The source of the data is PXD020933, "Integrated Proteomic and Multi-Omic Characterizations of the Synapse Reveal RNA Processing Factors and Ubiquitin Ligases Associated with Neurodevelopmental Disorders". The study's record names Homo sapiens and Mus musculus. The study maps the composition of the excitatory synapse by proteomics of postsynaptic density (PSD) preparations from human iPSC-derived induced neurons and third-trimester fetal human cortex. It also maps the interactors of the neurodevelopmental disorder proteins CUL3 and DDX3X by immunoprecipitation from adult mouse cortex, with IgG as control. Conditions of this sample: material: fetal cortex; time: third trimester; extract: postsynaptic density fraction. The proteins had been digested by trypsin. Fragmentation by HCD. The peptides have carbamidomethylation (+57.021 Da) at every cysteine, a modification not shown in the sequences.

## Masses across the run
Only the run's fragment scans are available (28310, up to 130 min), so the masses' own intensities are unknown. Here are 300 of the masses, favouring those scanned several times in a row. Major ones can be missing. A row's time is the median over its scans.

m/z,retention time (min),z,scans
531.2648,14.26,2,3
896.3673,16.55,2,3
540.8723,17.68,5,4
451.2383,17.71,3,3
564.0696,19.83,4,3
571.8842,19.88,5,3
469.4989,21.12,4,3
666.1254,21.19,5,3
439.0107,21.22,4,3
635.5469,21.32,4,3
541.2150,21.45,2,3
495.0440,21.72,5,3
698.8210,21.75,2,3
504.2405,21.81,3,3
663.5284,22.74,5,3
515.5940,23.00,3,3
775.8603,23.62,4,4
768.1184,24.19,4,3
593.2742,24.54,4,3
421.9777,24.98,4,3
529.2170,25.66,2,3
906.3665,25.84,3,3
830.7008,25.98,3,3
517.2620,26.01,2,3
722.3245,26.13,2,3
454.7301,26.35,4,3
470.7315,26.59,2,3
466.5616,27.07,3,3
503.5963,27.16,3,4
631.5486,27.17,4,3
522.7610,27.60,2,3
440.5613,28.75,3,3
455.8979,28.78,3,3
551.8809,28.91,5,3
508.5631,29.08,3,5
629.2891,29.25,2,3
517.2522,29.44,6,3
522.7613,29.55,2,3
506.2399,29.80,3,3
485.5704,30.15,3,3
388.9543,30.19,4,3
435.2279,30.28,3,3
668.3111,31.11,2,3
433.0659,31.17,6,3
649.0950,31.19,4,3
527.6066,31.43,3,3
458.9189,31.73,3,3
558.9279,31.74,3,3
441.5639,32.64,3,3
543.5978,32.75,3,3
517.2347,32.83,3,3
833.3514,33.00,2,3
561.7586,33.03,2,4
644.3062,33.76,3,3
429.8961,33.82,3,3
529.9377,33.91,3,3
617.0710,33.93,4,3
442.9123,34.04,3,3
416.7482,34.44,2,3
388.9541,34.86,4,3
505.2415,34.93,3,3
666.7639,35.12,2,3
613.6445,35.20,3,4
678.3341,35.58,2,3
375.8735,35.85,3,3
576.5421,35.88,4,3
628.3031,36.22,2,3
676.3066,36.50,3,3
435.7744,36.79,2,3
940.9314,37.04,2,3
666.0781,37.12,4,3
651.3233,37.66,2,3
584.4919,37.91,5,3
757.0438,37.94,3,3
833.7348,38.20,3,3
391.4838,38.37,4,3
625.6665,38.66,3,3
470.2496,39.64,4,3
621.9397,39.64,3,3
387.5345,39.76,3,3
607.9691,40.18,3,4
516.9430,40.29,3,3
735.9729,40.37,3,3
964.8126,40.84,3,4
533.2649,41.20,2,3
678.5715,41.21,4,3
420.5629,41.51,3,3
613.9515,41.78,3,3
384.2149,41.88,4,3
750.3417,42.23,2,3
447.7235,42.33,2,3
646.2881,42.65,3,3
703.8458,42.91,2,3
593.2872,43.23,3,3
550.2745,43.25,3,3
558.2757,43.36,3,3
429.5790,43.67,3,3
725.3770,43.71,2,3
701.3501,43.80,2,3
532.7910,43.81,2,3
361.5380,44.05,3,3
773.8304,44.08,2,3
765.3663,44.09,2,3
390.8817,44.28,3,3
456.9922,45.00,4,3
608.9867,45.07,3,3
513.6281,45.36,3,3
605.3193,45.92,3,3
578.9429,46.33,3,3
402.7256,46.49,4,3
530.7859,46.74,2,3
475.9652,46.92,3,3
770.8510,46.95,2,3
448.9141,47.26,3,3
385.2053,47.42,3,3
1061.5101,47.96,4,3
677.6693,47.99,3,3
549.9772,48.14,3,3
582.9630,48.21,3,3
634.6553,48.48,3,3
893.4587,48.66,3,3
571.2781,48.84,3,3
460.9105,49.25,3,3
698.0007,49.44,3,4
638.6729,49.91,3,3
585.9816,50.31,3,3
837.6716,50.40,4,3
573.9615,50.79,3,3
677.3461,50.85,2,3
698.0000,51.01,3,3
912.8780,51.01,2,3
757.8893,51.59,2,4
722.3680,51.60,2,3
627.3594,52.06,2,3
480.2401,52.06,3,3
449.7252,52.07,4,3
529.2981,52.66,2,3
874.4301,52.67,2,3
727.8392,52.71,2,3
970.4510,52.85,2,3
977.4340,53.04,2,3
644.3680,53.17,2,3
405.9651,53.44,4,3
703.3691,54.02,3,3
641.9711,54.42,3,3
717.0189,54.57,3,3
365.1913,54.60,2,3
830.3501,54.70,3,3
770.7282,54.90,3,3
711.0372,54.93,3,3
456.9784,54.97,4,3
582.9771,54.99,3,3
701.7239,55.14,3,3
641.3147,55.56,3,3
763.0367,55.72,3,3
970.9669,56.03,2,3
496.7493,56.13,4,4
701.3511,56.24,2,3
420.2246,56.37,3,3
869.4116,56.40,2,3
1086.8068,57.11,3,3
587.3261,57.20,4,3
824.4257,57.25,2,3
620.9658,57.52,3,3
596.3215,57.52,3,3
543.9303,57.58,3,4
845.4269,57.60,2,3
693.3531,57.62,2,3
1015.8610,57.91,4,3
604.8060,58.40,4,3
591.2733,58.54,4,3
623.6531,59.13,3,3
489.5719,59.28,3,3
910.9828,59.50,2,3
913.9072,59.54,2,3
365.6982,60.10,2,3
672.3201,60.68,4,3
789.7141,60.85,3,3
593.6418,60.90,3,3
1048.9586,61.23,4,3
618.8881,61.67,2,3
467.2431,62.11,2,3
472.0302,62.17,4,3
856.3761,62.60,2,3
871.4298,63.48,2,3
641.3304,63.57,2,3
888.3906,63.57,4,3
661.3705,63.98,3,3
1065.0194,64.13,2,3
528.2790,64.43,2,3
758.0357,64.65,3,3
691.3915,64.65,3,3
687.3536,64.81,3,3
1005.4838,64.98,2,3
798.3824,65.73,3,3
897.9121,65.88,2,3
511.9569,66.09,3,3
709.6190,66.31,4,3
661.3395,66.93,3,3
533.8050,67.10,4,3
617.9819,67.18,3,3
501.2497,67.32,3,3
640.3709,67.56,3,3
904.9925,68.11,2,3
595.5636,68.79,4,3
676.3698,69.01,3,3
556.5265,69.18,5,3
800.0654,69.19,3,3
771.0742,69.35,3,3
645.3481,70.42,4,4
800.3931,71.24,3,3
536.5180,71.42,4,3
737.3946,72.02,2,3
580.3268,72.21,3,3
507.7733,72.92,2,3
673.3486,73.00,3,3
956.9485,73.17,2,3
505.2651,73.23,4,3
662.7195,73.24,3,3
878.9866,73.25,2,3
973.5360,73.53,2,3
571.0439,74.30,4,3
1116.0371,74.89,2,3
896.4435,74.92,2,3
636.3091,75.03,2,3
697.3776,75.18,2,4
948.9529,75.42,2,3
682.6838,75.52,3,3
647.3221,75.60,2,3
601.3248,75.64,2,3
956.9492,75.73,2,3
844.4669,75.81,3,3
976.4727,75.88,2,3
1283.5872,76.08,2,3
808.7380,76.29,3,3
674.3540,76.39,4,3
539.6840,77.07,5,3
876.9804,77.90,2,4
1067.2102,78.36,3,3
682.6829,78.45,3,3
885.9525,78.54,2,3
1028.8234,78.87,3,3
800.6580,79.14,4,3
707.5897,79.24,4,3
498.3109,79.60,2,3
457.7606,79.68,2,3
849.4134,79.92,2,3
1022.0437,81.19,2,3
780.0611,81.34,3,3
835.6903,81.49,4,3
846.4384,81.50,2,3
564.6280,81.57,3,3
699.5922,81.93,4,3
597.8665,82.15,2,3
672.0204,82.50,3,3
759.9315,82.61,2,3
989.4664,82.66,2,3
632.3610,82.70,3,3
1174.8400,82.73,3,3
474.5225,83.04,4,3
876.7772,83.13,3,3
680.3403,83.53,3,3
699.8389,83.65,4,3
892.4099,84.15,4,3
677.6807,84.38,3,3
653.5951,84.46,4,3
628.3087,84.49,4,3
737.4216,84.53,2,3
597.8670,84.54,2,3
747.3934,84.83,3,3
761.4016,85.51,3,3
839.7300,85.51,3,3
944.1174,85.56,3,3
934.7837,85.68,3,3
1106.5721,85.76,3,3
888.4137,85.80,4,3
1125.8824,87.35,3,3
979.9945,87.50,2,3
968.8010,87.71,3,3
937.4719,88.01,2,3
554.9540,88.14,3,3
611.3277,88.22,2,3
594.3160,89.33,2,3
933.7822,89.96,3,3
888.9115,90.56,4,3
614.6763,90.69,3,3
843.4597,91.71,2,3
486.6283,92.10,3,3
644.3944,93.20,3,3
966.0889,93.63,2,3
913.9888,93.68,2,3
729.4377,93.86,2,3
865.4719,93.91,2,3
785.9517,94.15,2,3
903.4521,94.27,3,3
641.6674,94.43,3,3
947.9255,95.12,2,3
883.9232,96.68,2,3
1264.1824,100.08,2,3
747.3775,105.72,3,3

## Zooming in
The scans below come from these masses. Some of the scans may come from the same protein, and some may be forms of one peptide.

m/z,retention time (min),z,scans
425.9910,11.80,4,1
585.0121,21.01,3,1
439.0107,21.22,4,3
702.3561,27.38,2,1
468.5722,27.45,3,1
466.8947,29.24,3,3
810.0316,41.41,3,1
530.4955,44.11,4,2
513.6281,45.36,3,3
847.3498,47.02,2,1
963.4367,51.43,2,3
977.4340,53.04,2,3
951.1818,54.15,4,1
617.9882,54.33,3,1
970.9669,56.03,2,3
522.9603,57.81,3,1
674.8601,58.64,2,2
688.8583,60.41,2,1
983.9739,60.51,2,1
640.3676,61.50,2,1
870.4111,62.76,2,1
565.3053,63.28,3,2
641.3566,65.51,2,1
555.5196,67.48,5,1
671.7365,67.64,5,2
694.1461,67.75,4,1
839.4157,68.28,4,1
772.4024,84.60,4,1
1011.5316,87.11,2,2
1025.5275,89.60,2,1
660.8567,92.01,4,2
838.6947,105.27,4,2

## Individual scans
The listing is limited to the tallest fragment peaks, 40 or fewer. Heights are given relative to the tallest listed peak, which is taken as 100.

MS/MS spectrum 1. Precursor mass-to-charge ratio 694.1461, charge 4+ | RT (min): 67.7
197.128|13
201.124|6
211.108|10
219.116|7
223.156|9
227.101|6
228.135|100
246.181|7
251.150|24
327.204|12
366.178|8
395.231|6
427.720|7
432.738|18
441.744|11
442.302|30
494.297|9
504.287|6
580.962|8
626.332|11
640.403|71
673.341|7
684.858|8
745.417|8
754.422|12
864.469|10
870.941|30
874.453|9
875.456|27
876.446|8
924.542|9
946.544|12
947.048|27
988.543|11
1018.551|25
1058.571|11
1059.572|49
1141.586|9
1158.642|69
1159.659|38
Peak annotations: 246.181 = y2 +VK; 442.302 = y4 +PV; 640.403 = y6 +PT; 924.542 = y9 +GQV; 946.544 = y18 2+; 251.150 = b2 +HL; 366.178 = b3 +D; 626.332 = b5 +FL; 754.422 = b6 +K; 441.744 = b7 2+ +Q; 864.469 = b7-H2O; 432.738 = b7-H2O 2+; 1058.571 = b19-H2O 2+; 223.156 = a2; 395.231 = internal-VPTP; 494.297 = internal-PTPVV
Best candidate: HLDFLKQPLATQKDLTGQVPTPVVK (90%)

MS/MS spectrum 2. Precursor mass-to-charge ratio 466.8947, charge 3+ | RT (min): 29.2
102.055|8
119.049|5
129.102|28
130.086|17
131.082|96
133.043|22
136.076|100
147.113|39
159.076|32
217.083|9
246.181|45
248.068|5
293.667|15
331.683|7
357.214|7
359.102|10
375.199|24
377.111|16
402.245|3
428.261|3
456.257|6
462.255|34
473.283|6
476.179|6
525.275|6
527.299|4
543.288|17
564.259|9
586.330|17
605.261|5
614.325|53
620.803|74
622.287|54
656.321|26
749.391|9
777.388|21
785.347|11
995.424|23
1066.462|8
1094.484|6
Peak annotations: 147.113 = y1 +K; 246.181 = y2 +V; 462.255 = y4 +SE; 622.287 = y5 +C; 785.347 = y6 +Y; 564.259 = y9 2+ +RDA; 620.803 = y10 2+ +L; 656.321 = y11 2+ +A; 159.076 = b2 +SA; 428.261 = b4 +LR; 543.288 = b5 +D; 614.325 = b6 +A; 777.388 = b7 +Y; 129.102 = y1-H2O; 130.086 = y1-NH3; 357.214 = y3-H2O; 605.261 = y5-NH3; 525.275 = b5-H2O; 131.082 = a2; 586.330 = a6; 749.391 = a7; 217.083 = internal-SE; 248.068 = internal-CS; 359.102 = internal-CSE-H2O; 377.111 = internal-CSE; 456.257 = internal-ALRD; 476.179 = internal-CSEV; 102.055 = imm(E); 133.043 = imm(C(cam)); 136.076 = imm(Y)
Best candidate: SALRDAYCSEVK (99%)

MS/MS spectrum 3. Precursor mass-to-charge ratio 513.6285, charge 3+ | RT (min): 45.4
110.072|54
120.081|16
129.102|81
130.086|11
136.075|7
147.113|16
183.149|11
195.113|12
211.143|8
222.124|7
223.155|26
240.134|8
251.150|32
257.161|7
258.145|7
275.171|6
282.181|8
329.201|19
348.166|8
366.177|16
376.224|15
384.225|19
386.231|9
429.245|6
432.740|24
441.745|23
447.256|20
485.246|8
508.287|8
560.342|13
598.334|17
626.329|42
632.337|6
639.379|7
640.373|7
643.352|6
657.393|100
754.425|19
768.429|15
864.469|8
Relative to scan 1, this peptide measures about 1234.69 Da lighter. The peaks in common include scan 1's b2, b3, b5, b6 and b7 2+. Shifted by that mass, divided by the ion's charge: that scan's y18 2+ to 329.201 (y6 2+ here).
Peak annotations: 147.113 = y1 +K; 275.171 = y2 +Q; 447.256 = y4 +AT; 560.342 = y5 +L; 657.393 = y6 +P; 329.201 = y6 2+; 251.150 = b2 +HL; 366.177 = b3 +D; 626.329 = b5 +FL; 754.425 = b6 +K; 441.745 = b7 2+ +Q; 129.102 = y1-H2O; 130.086 = y1-NH3; 257.161 = y2-H2O; 258.145 = y2-NH3; 429.245 = y4-H2O; 639.379 = y6-H2O; 640.373 = y6-NH3; 768.429 = y7-NH3; 384.225 = y7-H2O 2+; 348.166 = b3-H2O; 864.469 = b7-H2O; 432.740 = b7-H2O 2+; 223.155 = a2; 598.334 = a5; 183.149 = internal-PL-CO; 211.143 = internal-PL; 282.181 = internal-PLA; 110.072 = imm(H); 120.081 = imm(F)
Best candidate: HLDFLKQPLATQK (99%)

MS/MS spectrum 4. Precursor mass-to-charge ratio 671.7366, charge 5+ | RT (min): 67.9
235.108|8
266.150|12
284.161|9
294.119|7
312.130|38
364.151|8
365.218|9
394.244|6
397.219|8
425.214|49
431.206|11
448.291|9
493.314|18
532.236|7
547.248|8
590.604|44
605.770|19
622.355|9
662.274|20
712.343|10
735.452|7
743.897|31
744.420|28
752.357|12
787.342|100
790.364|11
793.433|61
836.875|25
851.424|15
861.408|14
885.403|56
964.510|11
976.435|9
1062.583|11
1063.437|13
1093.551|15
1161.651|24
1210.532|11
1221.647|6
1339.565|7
Peak annotations: 547.248 = y4; 662.274 = y5 +D; 790.364 = y6 +K; 861.408 = y7 +A; 431.206 = y7 2+; 976.435 = y8 +D; 532.236 = y9 2+ +S; 1210.532 = y10 +F; 605.770 = y10 2+; 1339.565 = y11 +E; 787.342 = y13 2+ +SF; 836.875 = y14 2+ +V; 885.403 = y15 2+ +P; 590.604 = y15 3+; 312.130 = b3 +SSH; 425.214 = b4 +L; 752.357 = b7 +PTE; 851.424 = b8 +V; 964.510 = b9 +I; 1093.551 = b10 +E; 1221.647 = b11 +K; 743.897 = b14 2+ +PPA; 793.433 = b15 2+ +V; 294.119 = b3-H2O; 397.219 = a4; 235.108 = internal-SF; 266.150 = internal-PPA; 284.161 = internal-PVS; 364.151 = internal-SFE; 365.218 = internal-PPAV; 394.244 = internal-KPPA
Best candidate: SSHLPTEVIEKPPAVPVSFEFSDAKDENER (99%)

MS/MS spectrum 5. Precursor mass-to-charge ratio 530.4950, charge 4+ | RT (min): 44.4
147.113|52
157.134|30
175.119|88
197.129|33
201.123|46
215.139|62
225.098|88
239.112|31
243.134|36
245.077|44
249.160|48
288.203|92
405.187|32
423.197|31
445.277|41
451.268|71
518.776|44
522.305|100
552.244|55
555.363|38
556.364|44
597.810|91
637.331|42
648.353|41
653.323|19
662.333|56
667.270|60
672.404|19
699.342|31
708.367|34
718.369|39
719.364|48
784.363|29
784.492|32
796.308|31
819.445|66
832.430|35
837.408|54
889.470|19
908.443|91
Peak annotations: 175.119 = y1 +R; 288.203 = y2 +I; 451.268 = y3 +Y; 522.305 = y4 +A; 637.331 = y5 +D; 708.367 = y6 +A; 837.408 = y7 +E; 908.443 = y8 +A; 518.776 = y9 2+ +K; 597.810 = y11 2+ +SA; 662.333 = y12 2+ +E; 784.363 = y14 2+ +DE; 225.098 = b2 +HS; 423.197 = b4 +PT; 552.244 = b5 +E; 667.270 = b6 +D; 796.308 = b7 +E; 653.323 = y12-H2O 2+; 405.187 = b4-H2O; 245.077 = internal-ED
Best candidate: HSPTEDEESAKAEADAYIR (99%)

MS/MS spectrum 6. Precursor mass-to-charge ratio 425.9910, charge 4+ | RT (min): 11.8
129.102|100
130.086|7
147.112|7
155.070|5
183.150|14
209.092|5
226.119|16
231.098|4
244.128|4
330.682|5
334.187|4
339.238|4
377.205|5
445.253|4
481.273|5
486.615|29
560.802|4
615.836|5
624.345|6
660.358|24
Peak annotations: 147.112 = y1 +K; 377.205 = y3 +TE; 660.358 = y6 +PSV; 330.682 = y6 2+; 445.253 = y8 2+ +TK; 624.345 = y11 2+ +KTE; 486.615 = y13 3+ +PI; 244.128 = b2 +DK; 129.102 = y1-H2O; 130.086 = y1-NH3; 615.836 = y11-NH3 2+; 226.119 = b2-H2O; 231.098 = internal-TE; 339.238 = internal-KPI
Best candidate: DKPIKTETKPSVTEK (90%)

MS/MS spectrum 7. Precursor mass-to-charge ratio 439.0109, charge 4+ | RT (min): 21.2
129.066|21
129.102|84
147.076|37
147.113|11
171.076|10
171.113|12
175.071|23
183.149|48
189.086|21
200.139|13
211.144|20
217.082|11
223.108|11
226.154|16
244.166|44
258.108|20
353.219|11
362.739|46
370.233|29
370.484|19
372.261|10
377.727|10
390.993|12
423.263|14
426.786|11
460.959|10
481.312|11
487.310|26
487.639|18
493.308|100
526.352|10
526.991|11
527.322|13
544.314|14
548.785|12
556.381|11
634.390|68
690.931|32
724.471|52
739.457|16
Peak annotations: 147.113 = y1 +K; 244.166 = y2 +P; 372.261 = y3 +K; 556.381 = y5 +AL; 724.471 = y7 +PA; 362.739 = y7 2+; 426.786 = y8 2+ +K; 526.352 = y10 2+ +AK; 634.390 = y12 2+ +SE; 423.263 = y12 3+; 690.931 = y13 2+ +L; 460.959 = y13 3+; 739.457 = y14 2+ +P; 493.308 = y14 3+; 370.233 = y14 4+; 526.991 = y15 3+ +T; 175.071 = b2 +SS; 129.102 = y1-H2O; 226.154 = y2-H2O; 258.108 = b3-H2O; 147.076 = a2; 171.076 = internal-ST-H2O; 183.149 = internal-PL-CO; 189.086 = internal-ST; 200.139 = internal-AK; 211.144 = internal-PL; 217.082 = internal-SE; 353.219 = internal-PAAL; 481.312 = internal-PAALK; 370.484 = y14 4+ iso1; 527.322 = y15 3+ iso1
Best candidate: SSTPLSEAKKPAALKPK (99%)

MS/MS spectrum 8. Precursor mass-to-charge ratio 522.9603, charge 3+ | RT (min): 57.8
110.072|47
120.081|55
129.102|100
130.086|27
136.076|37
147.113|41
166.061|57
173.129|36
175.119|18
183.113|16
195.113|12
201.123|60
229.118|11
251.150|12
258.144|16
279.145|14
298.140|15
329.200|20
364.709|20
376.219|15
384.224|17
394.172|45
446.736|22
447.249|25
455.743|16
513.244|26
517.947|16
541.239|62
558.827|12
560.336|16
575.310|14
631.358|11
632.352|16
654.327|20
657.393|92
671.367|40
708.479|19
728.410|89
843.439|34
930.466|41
Compared with scan 3, the neutral mass is about 28.00 Da heavier. The peaks in common include scan 3's y1, y5, y6 and y6 2+. Shifted by that mass, divided by the ion's charge: that scan's b2 to 279.145, b3 to 394.172, b5 to 654.327, b7 2+ to 455.743.
Peak annotations: 147.113 = y1 +K; 376.219 = y3 +TQ; 560.336 = y5 +LA; 657.393 = y6 +P; 329.200 = y6 2+; 166.061 = b1 +(fo)-H; 279.145 = b2 +L; 394.172 = b3 +D; 541.239 = b4 +F; 654.327 = b5 +L; 455.743 = b7 2+ +KQ; 129.102 = y1-H2O; 130.086 = y1-NH3; 258.144 = y2-NH3; 384.224 = y7-H2O 2+; 446.736 = b7-H2O 2+; 251.150 = a2; 513.244 = a4; 201.123 = internal-LD-CO; 229.118 = internal-LD; 110.072 = imm(H); 120.081 = imm(F)
Best candidate: (fo)-HLDFLKQPLATQK (85%)

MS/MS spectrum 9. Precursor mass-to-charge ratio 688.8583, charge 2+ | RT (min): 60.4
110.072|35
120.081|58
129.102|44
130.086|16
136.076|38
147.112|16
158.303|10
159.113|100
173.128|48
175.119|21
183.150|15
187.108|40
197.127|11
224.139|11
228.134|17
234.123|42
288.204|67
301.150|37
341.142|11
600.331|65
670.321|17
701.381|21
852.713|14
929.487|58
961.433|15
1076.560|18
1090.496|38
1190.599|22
Peak annotations: 147.112 = y1 +K; 600.331 = y5; 701.381 = y6 +T; 929.487 = y8 +S(fo)L; 1076.560 = y9 +F; 1190.599 = y10 +N; 187.108 = b2 +SV; 301.150 = b3 +N; 129.102 = y1-H2O; 130.086 = y1-NH3; 159.113 = a2; 341.142 = internal-PNE; 120.081 = imm(F)
Best candidate: SVNFS(fo)LTPNEIK (85%)

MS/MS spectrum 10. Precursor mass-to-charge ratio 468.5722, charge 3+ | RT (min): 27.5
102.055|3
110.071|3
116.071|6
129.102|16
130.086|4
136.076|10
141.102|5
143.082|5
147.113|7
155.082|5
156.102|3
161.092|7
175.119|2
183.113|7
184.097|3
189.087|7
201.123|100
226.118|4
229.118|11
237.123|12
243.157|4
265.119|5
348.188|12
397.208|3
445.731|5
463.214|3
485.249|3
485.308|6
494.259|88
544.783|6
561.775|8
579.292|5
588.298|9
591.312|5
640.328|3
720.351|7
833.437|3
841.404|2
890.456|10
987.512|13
Peak annotations: 147.113 = y1 +K; 348.188 = y4 +SGG; 463.214 = y5 +D; 591.312 = y6 +K; 720.351 = y7 +E; 833.437 = y8 +L; 890.456 = y9 +G; 445.731 = y9 2+; 987.512 = y10 +P; 494.259 = y10 2+; 544.783 = y11 2+ +T; 588.298 = y12 2+ +S; 229.118 = b2 +DL; 129.102 = y1-H2O; 130.086 = y1-NH3; 485.249 = y10-H2O 2+; 579.292 = y12-H2O 2+; 201.123 = a2; 155.082 = internal-PG; 161.092 = internal-ST-CO; 189.087 = internal-ST; 397.208 = internal-PGLE; 640.328 = internal-PGLEKD; 102.055 = imm(E)
Best candidate: DLSTPGLEKDSGGK (99%)

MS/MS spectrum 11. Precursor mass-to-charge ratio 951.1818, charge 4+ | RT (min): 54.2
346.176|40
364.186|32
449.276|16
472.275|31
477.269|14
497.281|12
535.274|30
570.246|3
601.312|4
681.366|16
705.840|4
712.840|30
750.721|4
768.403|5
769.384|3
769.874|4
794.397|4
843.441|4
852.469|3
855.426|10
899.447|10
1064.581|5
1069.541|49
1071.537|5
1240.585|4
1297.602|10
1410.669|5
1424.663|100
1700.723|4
Peak annotations: 472.275 = y4; 601.312 = y5 +E; 843.441 = y7 +EL; 1069.541 = y9 +PE; 535.274 = y9 2+; 899.447 = b9; 1297.602 = b13; 1410.669 = b14 +I; 705.840 = b14 2+; 794.397 = b8-H2O
Best candidate: EVTKGPAESPDEGITTTEGEGECEQTPEELEPVEK (60%)
Probably co-isolated: ISYIPDEEVSSPSPPQR (2+), giving 364.186 = b3; 477.269 = b4; 497.281 = y4; 681.366 = y6; 768.403 = y7; 855.426 = y8; 1424.663 = y13

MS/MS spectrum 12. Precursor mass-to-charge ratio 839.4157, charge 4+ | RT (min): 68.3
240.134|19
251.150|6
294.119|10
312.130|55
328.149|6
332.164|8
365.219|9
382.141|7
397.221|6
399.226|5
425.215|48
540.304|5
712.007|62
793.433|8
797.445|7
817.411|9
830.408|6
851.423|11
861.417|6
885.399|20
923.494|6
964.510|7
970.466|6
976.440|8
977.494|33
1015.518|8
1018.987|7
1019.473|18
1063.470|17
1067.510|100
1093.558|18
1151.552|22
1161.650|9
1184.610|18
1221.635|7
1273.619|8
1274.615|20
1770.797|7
Same neutral mass as scan 4, in a different charge state and at about the same time. Shared peaks include that scan's b8, b9, b10, b11, b15 2+, y7, y8 and y15 2+.
Peak annotations: 861.417 = y7; 976.440 = y8 +D; 1063.470 = y9 +S; 885.399 = y15 2+; 970.466 = y17 2+ +AV; 1018.987 = y18 2+ +P; 1067.510 = y19 2+ +P; 712.007 = y19 3+; 977.494 = y26 3+; 312.130 = b3 +SSH; 425.215 = b4 +L; 851.423 = b8; 964.510 = b9 +I; 1093.558 = b10 +E; 1221.635 = b11 +K; 793.433 = b15 2+; 294.119 = b3-H2O; 1274.615 = b24-NH3 2+; 397.221 = a4; 251.150 = internal-HL; 328.149 = internal-PTE; 365.219 = internal-PPAV; 540.304 = internal-PTEVI
Best candidate: SSHLPTEVIEKPPAVPVSFEFSDAKDENER (90%)

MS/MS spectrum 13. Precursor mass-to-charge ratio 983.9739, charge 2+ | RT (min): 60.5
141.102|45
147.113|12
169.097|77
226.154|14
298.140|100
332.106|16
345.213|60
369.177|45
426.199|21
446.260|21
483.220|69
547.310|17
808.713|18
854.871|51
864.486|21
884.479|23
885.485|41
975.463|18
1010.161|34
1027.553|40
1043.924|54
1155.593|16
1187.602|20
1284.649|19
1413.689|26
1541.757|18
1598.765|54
Peak annotations: 147.113 = y1 +K; 345.213 = y3 +PT; 446.260 = y4 +T; 547.310 = y5 +T; 864.486 = y8 +GFL; 1027.553 = y9 +Y; 1155.593 = y10 +Q; 1284.649 = y11 +E; 1413.689 = y12 +E; 1541.757 = y14 +GA; 1598.765 = y15 +G; 169.097 = b2 +(+26)-AA; 298.140 = b3 +E; 369.177 = b4 +A; 426.199 = b5 +G; 483.220 = b6 +G; 141.102 = a2; 975.463 = precursor-NH3 2+
Best candidate: (+26)-AAEAGGAEEQYGFLTTPTK (90%)

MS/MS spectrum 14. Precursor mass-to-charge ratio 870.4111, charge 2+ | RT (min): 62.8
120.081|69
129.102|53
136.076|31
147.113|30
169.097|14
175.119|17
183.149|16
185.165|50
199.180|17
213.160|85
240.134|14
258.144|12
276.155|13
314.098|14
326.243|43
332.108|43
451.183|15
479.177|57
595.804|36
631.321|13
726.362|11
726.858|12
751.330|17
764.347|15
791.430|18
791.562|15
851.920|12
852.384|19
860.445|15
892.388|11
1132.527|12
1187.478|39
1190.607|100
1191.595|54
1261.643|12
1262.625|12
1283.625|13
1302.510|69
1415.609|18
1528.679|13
Peak annotations: 147.113 = y1 +K; 276.155 = y2 +E; 1190.607 = y10; 595.804 = y10 2+; 1261.643 = y11 +A; 631.321 = y11 2+; 332.108 = b3 +(fo)-STD; 479.177 = b4 +F; 1132.527 = b10; 129.102 = y1-H2O; 258.144 = y2-H2O; 314.098 = b3-H2O; 451.183 = a4; 120.081 = imm(F)
Best candidate: (fo)-STDFAPIKEDFGQEK (70%) / S(fo)TDFAPIKEDFGQEK (10%) / ST(fo)DFAPIKEDFGQEK (5%)
Too few site-determining ions to place the modification firmly.

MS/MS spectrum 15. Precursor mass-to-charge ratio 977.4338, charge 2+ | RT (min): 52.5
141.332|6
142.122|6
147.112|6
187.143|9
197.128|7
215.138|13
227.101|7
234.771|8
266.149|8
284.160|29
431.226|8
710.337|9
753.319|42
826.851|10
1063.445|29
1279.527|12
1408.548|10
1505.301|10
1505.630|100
Peak annotations: 147.112 = y1 +K; 1063.445 = y9; 1279.527 = y11 +SE; 1408.548 = y12 +E; 1505.630 = y13 +P; 753.319 = y13 2+; 826.851 = y14 2+ +F; 215.138 = b2 +IT; 197.128 = b2-H2O; 284.160 = b3-H2O; 431.226 = b4-H2O; 187.143 = a2; 227.101 = internal-PE
Best candidate: ITSFPESEGYSYETS(fo)TK (15%) / ITSFPESEGYS(fo)YETSTK (15%) / ITSFPESEGYSYETST(fo)K (5%) / ITSFPESEGYSYET(fo)STK (5%)
Too few site-determining ions to place the modification firmly.

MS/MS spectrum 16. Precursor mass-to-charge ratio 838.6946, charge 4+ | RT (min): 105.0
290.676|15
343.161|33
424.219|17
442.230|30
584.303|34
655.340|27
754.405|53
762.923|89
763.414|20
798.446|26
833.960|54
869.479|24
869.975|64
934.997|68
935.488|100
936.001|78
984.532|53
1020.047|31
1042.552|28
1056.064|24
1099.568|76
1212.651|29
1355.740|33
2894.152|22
Peak annotations: 1042.552 = y9; 1099.568 = y10 +G; 1212.651 = y11 +I; 762.923 = y15 2+; 798.446 = y16 2+ +A; 833.960 = y17 2+ +A; 869.479 = y18 2+ +A; 934.997 = y19 2+ +M; 984.532 = y20 2+ +V; 1020.047 = y21 2+ +A; 343.161 = b4; 442.230 = b5 +V; 584.303 = b7 +AA; 655.340 = b8 +A; 754.405 = b9 +V; 424.219 = b5-H2O
Best candidate: AAEAVAAAVGTGATTAAVMAAAGIAAIGPAKELEAER (90%)

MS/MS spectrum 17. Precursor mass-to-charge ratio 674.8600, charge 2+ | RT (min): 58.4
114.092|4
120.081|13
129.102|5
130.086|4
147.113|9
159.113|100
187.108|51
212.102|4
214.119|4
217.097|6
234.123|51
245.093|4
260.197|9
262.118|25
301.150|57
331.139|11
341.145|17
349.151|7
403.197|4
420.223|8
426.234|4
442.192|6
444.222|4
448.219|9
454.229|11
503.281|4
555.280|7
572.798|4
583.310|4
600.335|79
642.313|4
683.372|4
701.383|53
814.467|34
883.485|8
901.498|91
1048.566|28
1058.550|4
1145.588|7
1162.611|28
Relative to scan 9, this peptide measures about 28.00 Da lighter. The peaks in common include that scan's b2, b3, y1, y5 and y6. Shifted by that mass: that scan's y8 to 901.498, y9 to 1048.566, y10 to 1162.611.
Peak annotations: 147.113 = y1 +K; 260.197 = y2 +I; 503.281 = y4 +NE; 600.335 = y5 +P; 701.383 = y6 +T; 814.467 = y7 +L; 901.498 = y8 +S; 1048.566 = y9 +F; 1162.611 = y10 +N; 187.108 = b2 +SV; 301.150 = b3 +N; 448.219 = b4 +F; 129.102 = y1-H2O; 130.086 = y1-NH3; 583.310 = y5-NH3; 683.372 = y6-H2O; 883.485 = y8-H2O; 1145.588 = y10-NH3; 572.798 = y10-H2O 2+; 159.113 = a2; 420.223 = a4; 212.102 = internal-PN; 214.119 = internal-VN; 234.123 = internal-NF-CO; 262.118 = internal-NF; 331.139 = internal-NFS-H2O; 341.145 = internal-PNE; 349.151 = internal-NFS; 426.234 = internal-LTPN; 442.192 = internal-TPNE; 454.229 = internal-PNEI; 120.081 = imm(F)
Best candidate: SVNFSLTPNEIK (99%)

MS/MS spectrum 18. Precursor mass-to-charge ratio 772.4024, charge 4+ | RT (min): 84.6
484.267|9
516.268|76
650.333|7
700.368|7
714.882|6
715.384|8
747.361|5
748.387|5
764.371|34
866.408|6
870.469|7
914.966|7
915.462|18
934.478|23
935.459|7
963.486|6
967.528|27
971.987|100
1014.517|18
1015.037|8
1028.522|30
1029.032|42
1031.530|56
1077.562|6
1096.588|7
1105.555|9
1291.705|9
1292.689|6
Peak annotations: 650.333 = y5; 934.478 = y8 +GIN; 1031.530 = y9 +P; 516.268 = y9 2+; 764.371 = b6; 1077.562 = b9 +SIL; 1291.705 = b11 +LT; 714.882 = b12 2+ +H; 914.966 = b16 2+; 971.987 = b17 2+ +N; 1028.522 = b18 2+ +L; 1105.555 = b20 2+ +PG; 967.528 = y9-CH4SO; 1014.517 = y9-NH3; 484.267 = y9-CH4SO 2+; 963.486 = b17-NH3 2+; 715.384 = b12 2+ iso1; 1029.032 = b18 2+ iso1
Best candidate: (fo)-HLDRVDSILLTHIGDDNLPGINSM(ox)LQR (15%) / HLDRVDS(fo)ILLTHIGDDNLPGINSM(ox)LQR (15%)
Too few site-determining ions to place the modification firmly.

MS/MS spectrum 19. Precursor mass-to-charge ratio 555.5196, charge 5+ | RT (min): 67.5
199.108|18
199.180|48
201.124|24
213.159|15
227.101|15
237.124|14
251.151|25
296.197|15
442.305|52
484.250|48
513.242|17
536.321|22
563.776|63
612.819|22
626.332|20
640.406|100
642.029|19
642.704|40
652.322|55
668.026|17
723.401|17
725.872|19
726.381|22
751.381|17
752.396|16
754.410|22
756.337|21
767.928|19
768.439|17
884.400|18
The same neutral mass as scan 1, at another charge and at about the same time. Recurring here: scan 1's b2, b5, y4 and y6.
Peak annotations: 442.305 = y4; 640.406 = y6 +PT; 251.151 = b2 +HL; 513.242 = b4 +DF; 626.332 = b5 +L; 296.197 = internal-PVV
Best candidate: HLDFLKQPLATQKDLTGQVPTPVVK (90%)

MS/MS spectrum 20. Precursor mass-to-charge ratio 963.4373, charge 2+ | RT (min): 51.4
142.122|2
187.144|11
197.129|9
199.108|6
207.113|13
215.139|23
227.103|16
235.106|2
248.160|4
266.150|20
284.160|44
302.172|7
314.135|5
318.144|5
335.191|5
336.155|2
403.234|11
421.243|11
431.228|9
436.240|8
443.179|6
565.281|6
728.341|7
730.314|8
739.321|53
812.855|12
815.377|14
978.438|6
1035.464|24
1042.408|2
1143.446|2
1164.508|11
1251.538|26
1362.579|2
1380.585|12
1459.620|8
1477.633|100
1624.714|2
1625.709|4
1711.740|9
Peak annotations: 248.160 = y2 +TK; 335.191 = y3 +S; 436.240 = y4 +T; 565.281 = y5 +E; 728.341 = y6 +Y; 815.377 = y7 +S; 978.438 = y8 +Y; 1035.464 = y9 +G; 1164.508 = y10 +E; 1251.538 = y11 +S; 1380.585 = y12 +E; 1477.633 = y13 +P; 739.321 = y13 2+; 1624.714 = y14 +F; 812.855 = y14 2+; 1711.740 = y15 +S; 215.139 = b2 +IT; 302.172 = b3 +S; 1362.579 = y12-H2O; 1459.620 = y13-H2O; 730.314 = y13-H2O 2+; 197.129 = b2-H2O; 284.160 = b3-H2O; 431.228 = b4-H2O; 187.144 = a2; 199.108 = internal-PE-CO; 207.113 = internal-SF-CO; 227.103 = internal-PE; 235.106 = internal-SF; 314.135 = internal-PES; 318.144 = internal-TSF-H2O; 336.155 = internal-TSF; 443.179 = internal-PESE
Best candidate: ITSFPESEGYSYETSTK (99%)

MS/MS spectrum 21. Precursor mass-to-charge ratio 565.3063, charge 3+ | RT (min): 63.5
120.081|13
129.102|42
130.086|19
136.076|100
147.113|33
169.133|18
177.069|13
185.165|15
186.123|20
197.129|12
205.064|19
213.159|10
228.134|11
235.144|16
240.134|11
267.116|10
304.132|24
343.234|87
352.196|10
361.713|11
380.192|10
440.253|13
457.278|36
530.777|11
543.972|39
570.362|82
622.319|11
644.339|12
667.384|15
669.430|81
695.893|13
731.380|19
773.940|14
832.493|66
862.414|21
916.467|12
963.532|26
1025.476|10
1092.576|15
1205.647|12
Peak annotations: 147.113 = y1 +K; 343.234 = y3 +PV; 457.278 = y4 +N; 570.362 = y5 +L; 669.430 = y6 +V; 832.493 = y7 +Y; 963.532 = y8 +M; 1092.576 = y9 +E; 667.384 = y11 2+ +KL; 695.893 = y12 2+ +G; 773.940 = y14 2+ +GV; 205.064 = b2 +M(ox)G; 304.132 = b3 +V; 731.380 = b7; 862.414 = b8 +M; 1025.476 = b9 +Y; 129.102 = y1-H2O; 130.086 = y1-NH3; 440.253 = y4-NH3; 240.134 = b3-CH4SO; 177.069 = a2; 543.972 = precursor-CH4SO 3+; 169.133 = internal-PV-CO; 185.165 = internal-VL-CO; 186.123 = internal-GK; 197.129 = internal-PV; 213.159 = internal-VL; 228.134 = internal-LN; 136.076 = imm(Y)
Best candidate: M(ox)GVGKLEMYVLNPVK (99%)

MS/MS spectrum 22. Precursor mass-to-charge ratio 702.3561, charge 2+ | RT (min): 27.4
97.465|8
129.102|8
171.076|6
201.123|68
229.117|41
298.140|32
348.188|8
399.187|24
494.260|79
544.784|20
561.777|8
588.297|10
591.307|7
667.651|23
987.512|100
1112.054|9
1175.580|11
Same neutral mass as scan 10, at another charge and at about the same time. The peaks in common include scan 10's b2, y4, y6, y10, y10 2+, y11 2+ and y12 2+.
Peak annotations: 348.188 = y4; 591.307 = y6 +KD; 987.512 = y10; 494.260 = y10 2+; 544.784 = y11 2+ +T; 1175.580 = y12 +S; 588.297 = y12 2+; 229.117 = b2 +DL; 129.102 = y1-H2O; 298.140 = b3-H2O; 399.187 = b4-H2O; 201.123 = a2
Best candidate: DLSTPGLEKDSGGK (90%)

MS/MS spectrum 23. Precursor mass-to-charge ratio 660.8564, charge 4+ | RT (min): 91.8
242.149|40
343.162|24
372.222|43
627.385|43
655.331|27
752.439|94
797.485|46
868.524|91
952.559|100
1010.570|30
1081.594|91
Peak annotations: 372.222 = y4; 627.385 = y7 +AAI; 797.485 = y9 +GI; 868.524 = y10 +A; 343.162 = b4; 655.331 = b8; 242.149 = internal-AVA
Best candidate: AAEAVAAAVGTGATTAAVM(ox)AAAGIAAIGPAK (60%)

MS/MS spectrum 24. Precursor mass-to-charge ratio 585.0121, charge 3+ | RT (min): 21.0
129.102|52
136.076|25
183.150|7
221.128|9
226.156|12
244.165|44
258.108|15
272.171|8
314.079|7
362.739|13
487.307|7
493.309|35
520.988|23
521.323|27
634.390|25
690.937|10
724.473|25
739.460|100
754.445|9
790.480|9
Same neutral mass as scan 7, in a different charge state and at about the same time. The peaks in common include that scan's y2, y7, y7 2+, y12 2+, y13 2+, y14 2+ and y14 3+.
Peak annotations: 244.165 = y2 +PK; 724.473 = y7; 362.739 = y7 2+; 634.390 = y12 2+; 690.937 = y13 2+ +L; 739.460 = y14 2+ +P; 493.309 = y14 3+; 129.102 = y1-H2O; 226.156 = y2-H2O; 258.108 = b3-H2O
Best candidate: SSTPLSEAKKPAALKPK (90%)

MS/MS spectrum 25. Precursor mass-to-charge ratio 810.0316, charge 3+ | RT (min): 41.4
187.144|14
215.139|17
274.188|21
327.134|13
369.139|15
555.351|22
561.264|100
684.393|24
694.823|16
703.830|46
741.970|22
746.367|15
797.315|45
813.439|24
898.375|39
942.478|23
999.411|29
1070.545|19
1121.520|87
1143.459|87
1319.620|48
Peak annotations: 797.315 = y6; 999.411 = y8 +TT; 1143.459 = y10 +GS; 555.351 = b5; 684.393 = b6 +E; 813.439 = b7 +E; 942.478 = b8 +E; 1070.545 = b9 +Q
Best candidate: KIAELEEEQSQGSTTN(deam)SDWM(ox)K (80%)

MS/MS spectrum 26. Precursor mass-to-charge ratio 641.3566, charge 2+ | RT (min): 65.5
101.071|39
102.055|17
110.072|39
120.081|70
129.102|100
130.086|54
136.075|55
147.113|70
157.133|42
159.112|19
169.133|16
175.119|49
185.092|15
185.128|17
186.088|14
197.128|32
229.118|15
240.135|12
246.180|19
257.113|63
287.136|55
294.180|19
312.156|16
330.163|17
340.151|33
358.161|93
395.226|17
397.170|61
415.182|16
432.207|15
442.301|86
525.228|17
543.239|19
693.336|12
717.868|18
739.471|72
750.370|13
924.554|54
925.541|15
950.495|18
Relative to scan 1, this peptide measures about 1491.86 Da lighter. Recurring here: that scan's y2, y4 and y9.
Peak annotations: 147.113 = y1 +K; 246.180 = y2 +V; 442.301 = y4 +PV; 739.471 = y7 +VPT; 924.554 = y9 +GQ; 257.113 = b2 +(fo)-DL; 358.161 = b3 +T; 415.182 = b4 +G; 543.239 = b5 +Q; 129.102 = y1-H2O; 130.086 = y1-NH3; 340.151 = b3-H2O; 397.170 = b4-H2O; 525.228 = b5-H2O; 229.118 = a2; 330.163 = a3; 169.133 = internal-VP-CO; 186.088 = internal-GQ; 197.128 = internal-VP; 287.136 = internal-TGQ; 395.226 = internal-VPTP; 101.071 = imm(Q)
Best candidate: (fo)-DLTGQVPTPVVK (90%)

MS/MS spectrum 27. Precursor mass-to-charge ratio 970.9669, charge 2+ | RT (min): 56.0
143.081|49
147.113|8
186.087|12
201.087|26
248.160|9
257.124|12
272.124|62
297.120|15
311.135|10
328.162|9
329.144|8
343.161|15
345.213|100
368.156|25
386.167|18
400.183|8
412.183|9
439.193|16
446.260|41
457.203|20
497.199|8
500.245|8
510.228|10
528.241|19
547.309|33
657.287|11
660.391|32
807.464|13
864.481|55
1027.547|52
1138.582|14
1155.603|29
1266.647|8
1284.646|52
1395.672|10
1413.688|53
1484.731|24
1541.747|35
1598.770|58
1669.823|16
Compared with scan 13, this peptide measures about 26.01 Da lighter. Shared peaks include that scan's y5, y8, y9, y10, y11, y12, y14 and y15. Moved by the same mass: scan 13's b2 to 143.081, b3 to 272.124, b4 to 343.161, b5 to 400.183, b6 to 457.203.
Peak annotations: 147.113 = y1 +K; 248.160 = y2 +T; 345.213 = y3 +P; 446.260 = y4 +T; 547.309 = y5 +T; 660.391 = y6 +L; 807.464 = y7 +F; 864.481 = y8 +G; 1027.547 = y9 +Y; 1155.603 = y10 +Q; 1284.646 = y11 +E; 1413.688 = y12 +E; 1484.731 = y13 +A; 1541.747 = y14 +G; 1598.770 = y15 +G; 143.081 = b2 +AA; 272.124 = b3 +E; 343.161 = b4 +A; 400.183 = b5 +G; 457.203 = b6 +G; 528.241 = b7 +A; 657.287 = b8 +E; 1138.582 = y10-NH3; 1266.647 = y11-H2O; 1395.672 = y12-H2O; 439.193 = b6-H2O; 510.228 = b7-H2O; 500.245 = a7; 186.087 = internal-AGG; 201.087 = internal-AE; 257.124 = internal-AGGA; 329.144 = internal-AEAG
Best candidate: AAEAGGAEEQYGFLTTPTK (99%)

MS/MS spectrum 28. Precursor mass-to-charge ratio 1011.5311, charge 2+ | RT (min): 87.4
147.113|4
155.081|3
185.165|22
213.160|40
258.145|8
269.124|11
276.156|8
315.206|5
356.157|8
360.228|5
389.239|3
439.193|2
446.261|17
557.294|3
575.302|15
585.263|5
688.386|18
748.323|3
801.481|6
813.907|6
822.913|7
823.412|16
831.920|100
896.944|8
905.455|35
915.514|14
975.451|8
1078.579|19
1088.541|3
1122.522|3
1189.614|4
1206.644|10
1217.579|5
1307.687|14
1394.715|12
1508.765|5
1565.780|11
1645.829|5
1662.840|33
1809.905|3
Peak annotations: 147.113 = y1 +K; 276.156 = y2 +E; 389.239 = y3 +L; 446.261 = y4 +G; 575.302 = y5 +E; 688.386 = y6 +L; 915.514 = y8 +NI; 1078.579 = y9 +Y; 1206.644 = y10 +Q; 1307.687 = y11 +T; 1394.715 = y12 +S; 1508.765 = y13 +N; 1565.780 = y14 +G; 1662.840 = y15 +P; 831.920 = y15 2+; 1809.905 = y16 +F; 905.455 = y16 2+; 213.160 = b2 +VL; 360.228 = b3 +F; 258.145 = y2-H2O; 557.294 = y5-H2O; 1189.614 = y10-NH3; 822.913 = y15-H2O 2+; 823.412 = y15-NH3 2+; 896.944 = y16-NH3 2+; 185.165 = a2; 155.081 = internal-PG; 269.124 = internal-PGN; 356.157 = internal-PGNS; 585.263 = internal-PGNSTQ
Best candidate: VLFPGNSTQYNILEGLEK (99%)

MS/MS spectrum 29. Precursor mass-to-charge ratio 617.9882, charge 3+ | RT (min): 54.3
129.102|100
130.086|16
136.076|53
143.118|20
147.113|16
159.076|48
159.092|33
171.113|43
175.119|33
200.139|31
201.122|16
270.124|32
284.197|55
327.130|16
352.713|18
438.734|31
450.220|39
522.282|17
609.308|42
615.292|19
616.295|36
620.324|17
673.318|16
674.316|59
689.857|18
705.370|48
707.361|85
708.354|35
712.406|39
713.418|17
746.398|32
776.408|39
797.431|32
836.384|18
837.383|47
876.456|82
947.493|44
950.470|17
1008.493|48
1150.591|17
Peak annotations: 147.113 = y1 +K; 450.220 = y4 +SSE; 620.324 = y6 +AV; 707.361 = y7 +S; 1150.591 = y11; 689.857 = y13 2+ +DI; 746.398 = y14 2+ +L; 159.076 = b2 +AS; 129.102 = y1-H2O; 130.086 = y1-NH3
Best candidate: ASTTLDIKDSISAVSSEK (90%)

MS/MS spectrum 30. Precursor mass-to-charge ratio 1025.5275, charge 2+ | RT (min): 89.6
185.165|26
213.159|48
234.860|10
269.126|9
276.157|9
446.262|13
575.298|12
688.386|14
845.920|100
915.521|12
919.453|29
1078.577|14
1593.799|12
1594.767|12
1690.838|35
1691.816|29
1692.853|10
Against scan 28, this peptide measures about 27.99 Da heavier. The peaks in common include that scan's b2, y2, y4, y5, y6, y8 and y9. Shifted by that mass, divided by the ion's charge: scan 28's y14 to 1593.799, y15 to 1690.838, y15 2+ to 845.920, y16 2+ to 919.453.
Peak annotations: 276.157 = y2 +EK; 446.262 = y4 +GL; 575.298 = y5 +E; 688.386 = y6 +L; 915.521 = y8 +NI; 1078.577 = y9 +Y; 1593.799 = y14; 1690.838 = y15 +P; 845.920 = y15 2+; 919.453 = y16 2+ +F; 213.159 = b2 +VL; 185.165 = a2; 269.126 = internal-PGN
Best candidate: VLFPGNS(fo)TQYNILEGLEK (60%) / VLFPGNST(fo)QYNILEGLEK (25%)
Too few site-determining ions to place the modification firmly.

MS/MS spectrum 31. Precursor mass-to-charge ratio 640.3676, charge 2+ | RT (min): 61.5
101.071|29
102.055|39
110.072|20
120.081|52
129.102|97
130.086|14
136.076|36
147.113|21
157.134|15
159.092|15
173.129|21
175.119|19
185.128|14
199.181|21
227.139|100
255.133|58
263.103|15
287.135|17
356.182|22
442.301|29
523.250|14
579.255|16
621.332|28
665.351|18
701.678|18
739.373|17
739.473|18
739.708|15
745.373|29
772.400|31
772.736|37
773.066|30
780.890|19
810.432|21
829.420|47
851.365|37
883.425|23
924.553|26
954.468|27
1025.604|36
Peak annotations: 147.113 = y1 +K; 442.301 = y4 +PVV; 739.473 = y7 +VPT; 924.553 = y9 +GQ; 1025.604 = y10 +T; 255.133 = b2 +(+26)-DL; 356.182 = b3 +T; 129.102 = y1-H2O; 130.086 = y1-NH3; 523.250 = b5-H2O; 227.139 = a2; 287.135 = internal-TGQ; 101.071 = imm(Q)
Best candidate: (+26)-DLTGQVPTPVVK (30%)

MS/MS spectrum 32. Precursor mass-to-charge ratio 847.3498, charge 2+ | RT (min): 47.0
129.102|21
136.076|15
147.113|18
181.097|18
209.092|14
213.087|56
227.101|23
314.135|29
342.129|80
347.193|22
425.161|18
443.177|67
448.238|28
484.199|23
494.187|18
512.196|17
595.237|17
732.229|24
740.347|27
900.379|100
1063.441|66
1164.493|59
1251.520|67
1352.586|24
Peak annotations: 147.113 = y1 +K; 347.193 = y3 +AE; 448.238 = y4 +T; 740.347 = y6 +YE; 900.379 = y7 +C; 1063.441 = y8 +Y; 1164.493 = y9 +T; 1251.520 = y10 +S; 1352.586 = y11 +T; 227.101 = b2 +(fo)-TP; 342.129 = b3 +D; 443.177 = b4 +T; 129.102 = y1-H2O; 209.092 = b2-H2O; 425.161 = b4-H2O; 512.196 = b5-H2O; 314.135 = a3; 213.087 = internal-PD; 136.076 = imm(Y)
Best candidate: (fo)-TPDTSTYCYETAEK (90%)

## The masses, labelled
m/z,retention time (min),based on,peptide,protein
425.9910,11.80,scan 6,DKPIKTETKPSVTEK,MAP1B
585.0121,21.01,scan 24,SSTPLSEAKKPAALKPK,MAP1B
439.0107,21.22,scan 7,SSTPLSEAKKPAALKPK,MAP1B
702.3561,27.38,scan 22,DLSTPGLEKDSGGK,MAP1B
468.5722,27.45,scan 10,DLSTPGLEKDSGGK,MAP1B
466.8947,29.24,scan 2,SALRDAYCSEVK,MAP1B
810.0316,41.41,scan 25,KIAELEEEQSQGSTTN(deam)SDWM(ox)K (uncertain),"MAP1B, if the peptide is right"
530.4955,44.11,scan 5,HSPTEDEESAKAEADAYIR,MAP1B
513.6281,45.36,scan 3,HLDFLKQPLATQK,MAP1B
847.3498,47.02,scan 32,(fo)-TPDTSTYCYETAEK,MAP1B
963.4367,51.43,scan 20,ITSFPESEGYSYETSTK,MAP1B
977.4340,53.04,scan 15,ITSFPESEGYSYETS(fo)TK (only a guess),"MAP1B, if the peptide is right"
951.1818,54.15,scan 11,EVTKGPAESPDEGITTTEGEGECEQTPEELEPVEK (uncertain),"MAP1B, if the peptide is right"
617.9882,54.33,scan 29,ASTTLDIKDSISAVSSEK,MAP1B
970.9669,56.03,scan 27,AAEAGGAEEQYGFLTTPTK,MAP1B
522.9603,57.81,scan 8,(fo)-HLDFLKQPLATQK,MAP1B
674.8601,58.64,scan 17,SVNFSLTPNEIK,MAP1B
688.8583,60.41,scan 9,SVNFS(fo)LTPNEIK,MAP1B
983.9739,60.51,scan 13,(+26)-AAEAGGAEEQYGFLTTPTK,MAP1B
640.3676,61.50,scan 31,(+26)-DLTGQVPTPVVK (only a guess),"MAP1B, if the peptide is right"
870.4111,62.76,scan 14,(fo)-STDFAPIKEDFGQEK (site uncertain),MAP1B
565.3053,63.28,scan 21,M(ox)GVGKLEMYVLNPVK,MAP1B
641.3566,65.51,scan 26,(fo)-DLTGQVPTPVVK,MAP1B
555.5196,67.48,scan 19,HLDFLKQPLATQKDLTGQVPTPVVK,MAP1B
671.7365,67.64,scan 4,SSHLPTEVIEKPPAVPVSFEFSDAKDENER,MAP1B
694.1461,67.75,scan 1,HLDFLKQPLATQKDLTGQVPTPVVK,MAP1B
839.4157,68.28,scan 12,SSHLPTEVIEKPPAVPVSFEFSDAKDENER,MAP1B
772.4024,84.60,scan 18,(fo)-HLDRVDSILLTHIGDDNLPGINSM(ox)LQR (only a guess),"MAP1B, if the peptide is right"
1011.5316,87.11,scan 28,VLFPGNSTQYNILEGLEK,MAP1B
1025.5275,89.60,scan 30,VLFPGNS(fo)TQYNILEGLEK (site uncertain),MAP1B
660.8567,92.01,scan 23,AAEAVAAAVGTGATTAAVM(ox)AAAGIAAIGPAK (uncertain),"MAP1B, if the peptide is right"
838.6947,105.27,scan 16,AAEAVAAAVGTGATTAAVMAAAGIAAIGPAKELEAER,MAP1B

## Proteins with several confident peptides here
- Scans 1, 2, 3, 4, 5, 6, 7, 8, 9, 10, 12, 13, 14, 16, 17, 19, 20, 21, 22, 24, 26, 27, 28, 29, 30 and 32: 18 peptides of Microtubule-associated protein 1B (MAP1B, P46821). These scans cover residues 415-429, 487-504, 507-531, 591-605, 742-758, 791-827, 969-987, 1052-1070, 1221-1250, 1276-1287, 1345-1374, 1462-1476, 1850-1863, 2014-2030 and 2034-2047 of its 2468 residues. Scans 11, 15, 18, 23, 25 and 31 may belong here too.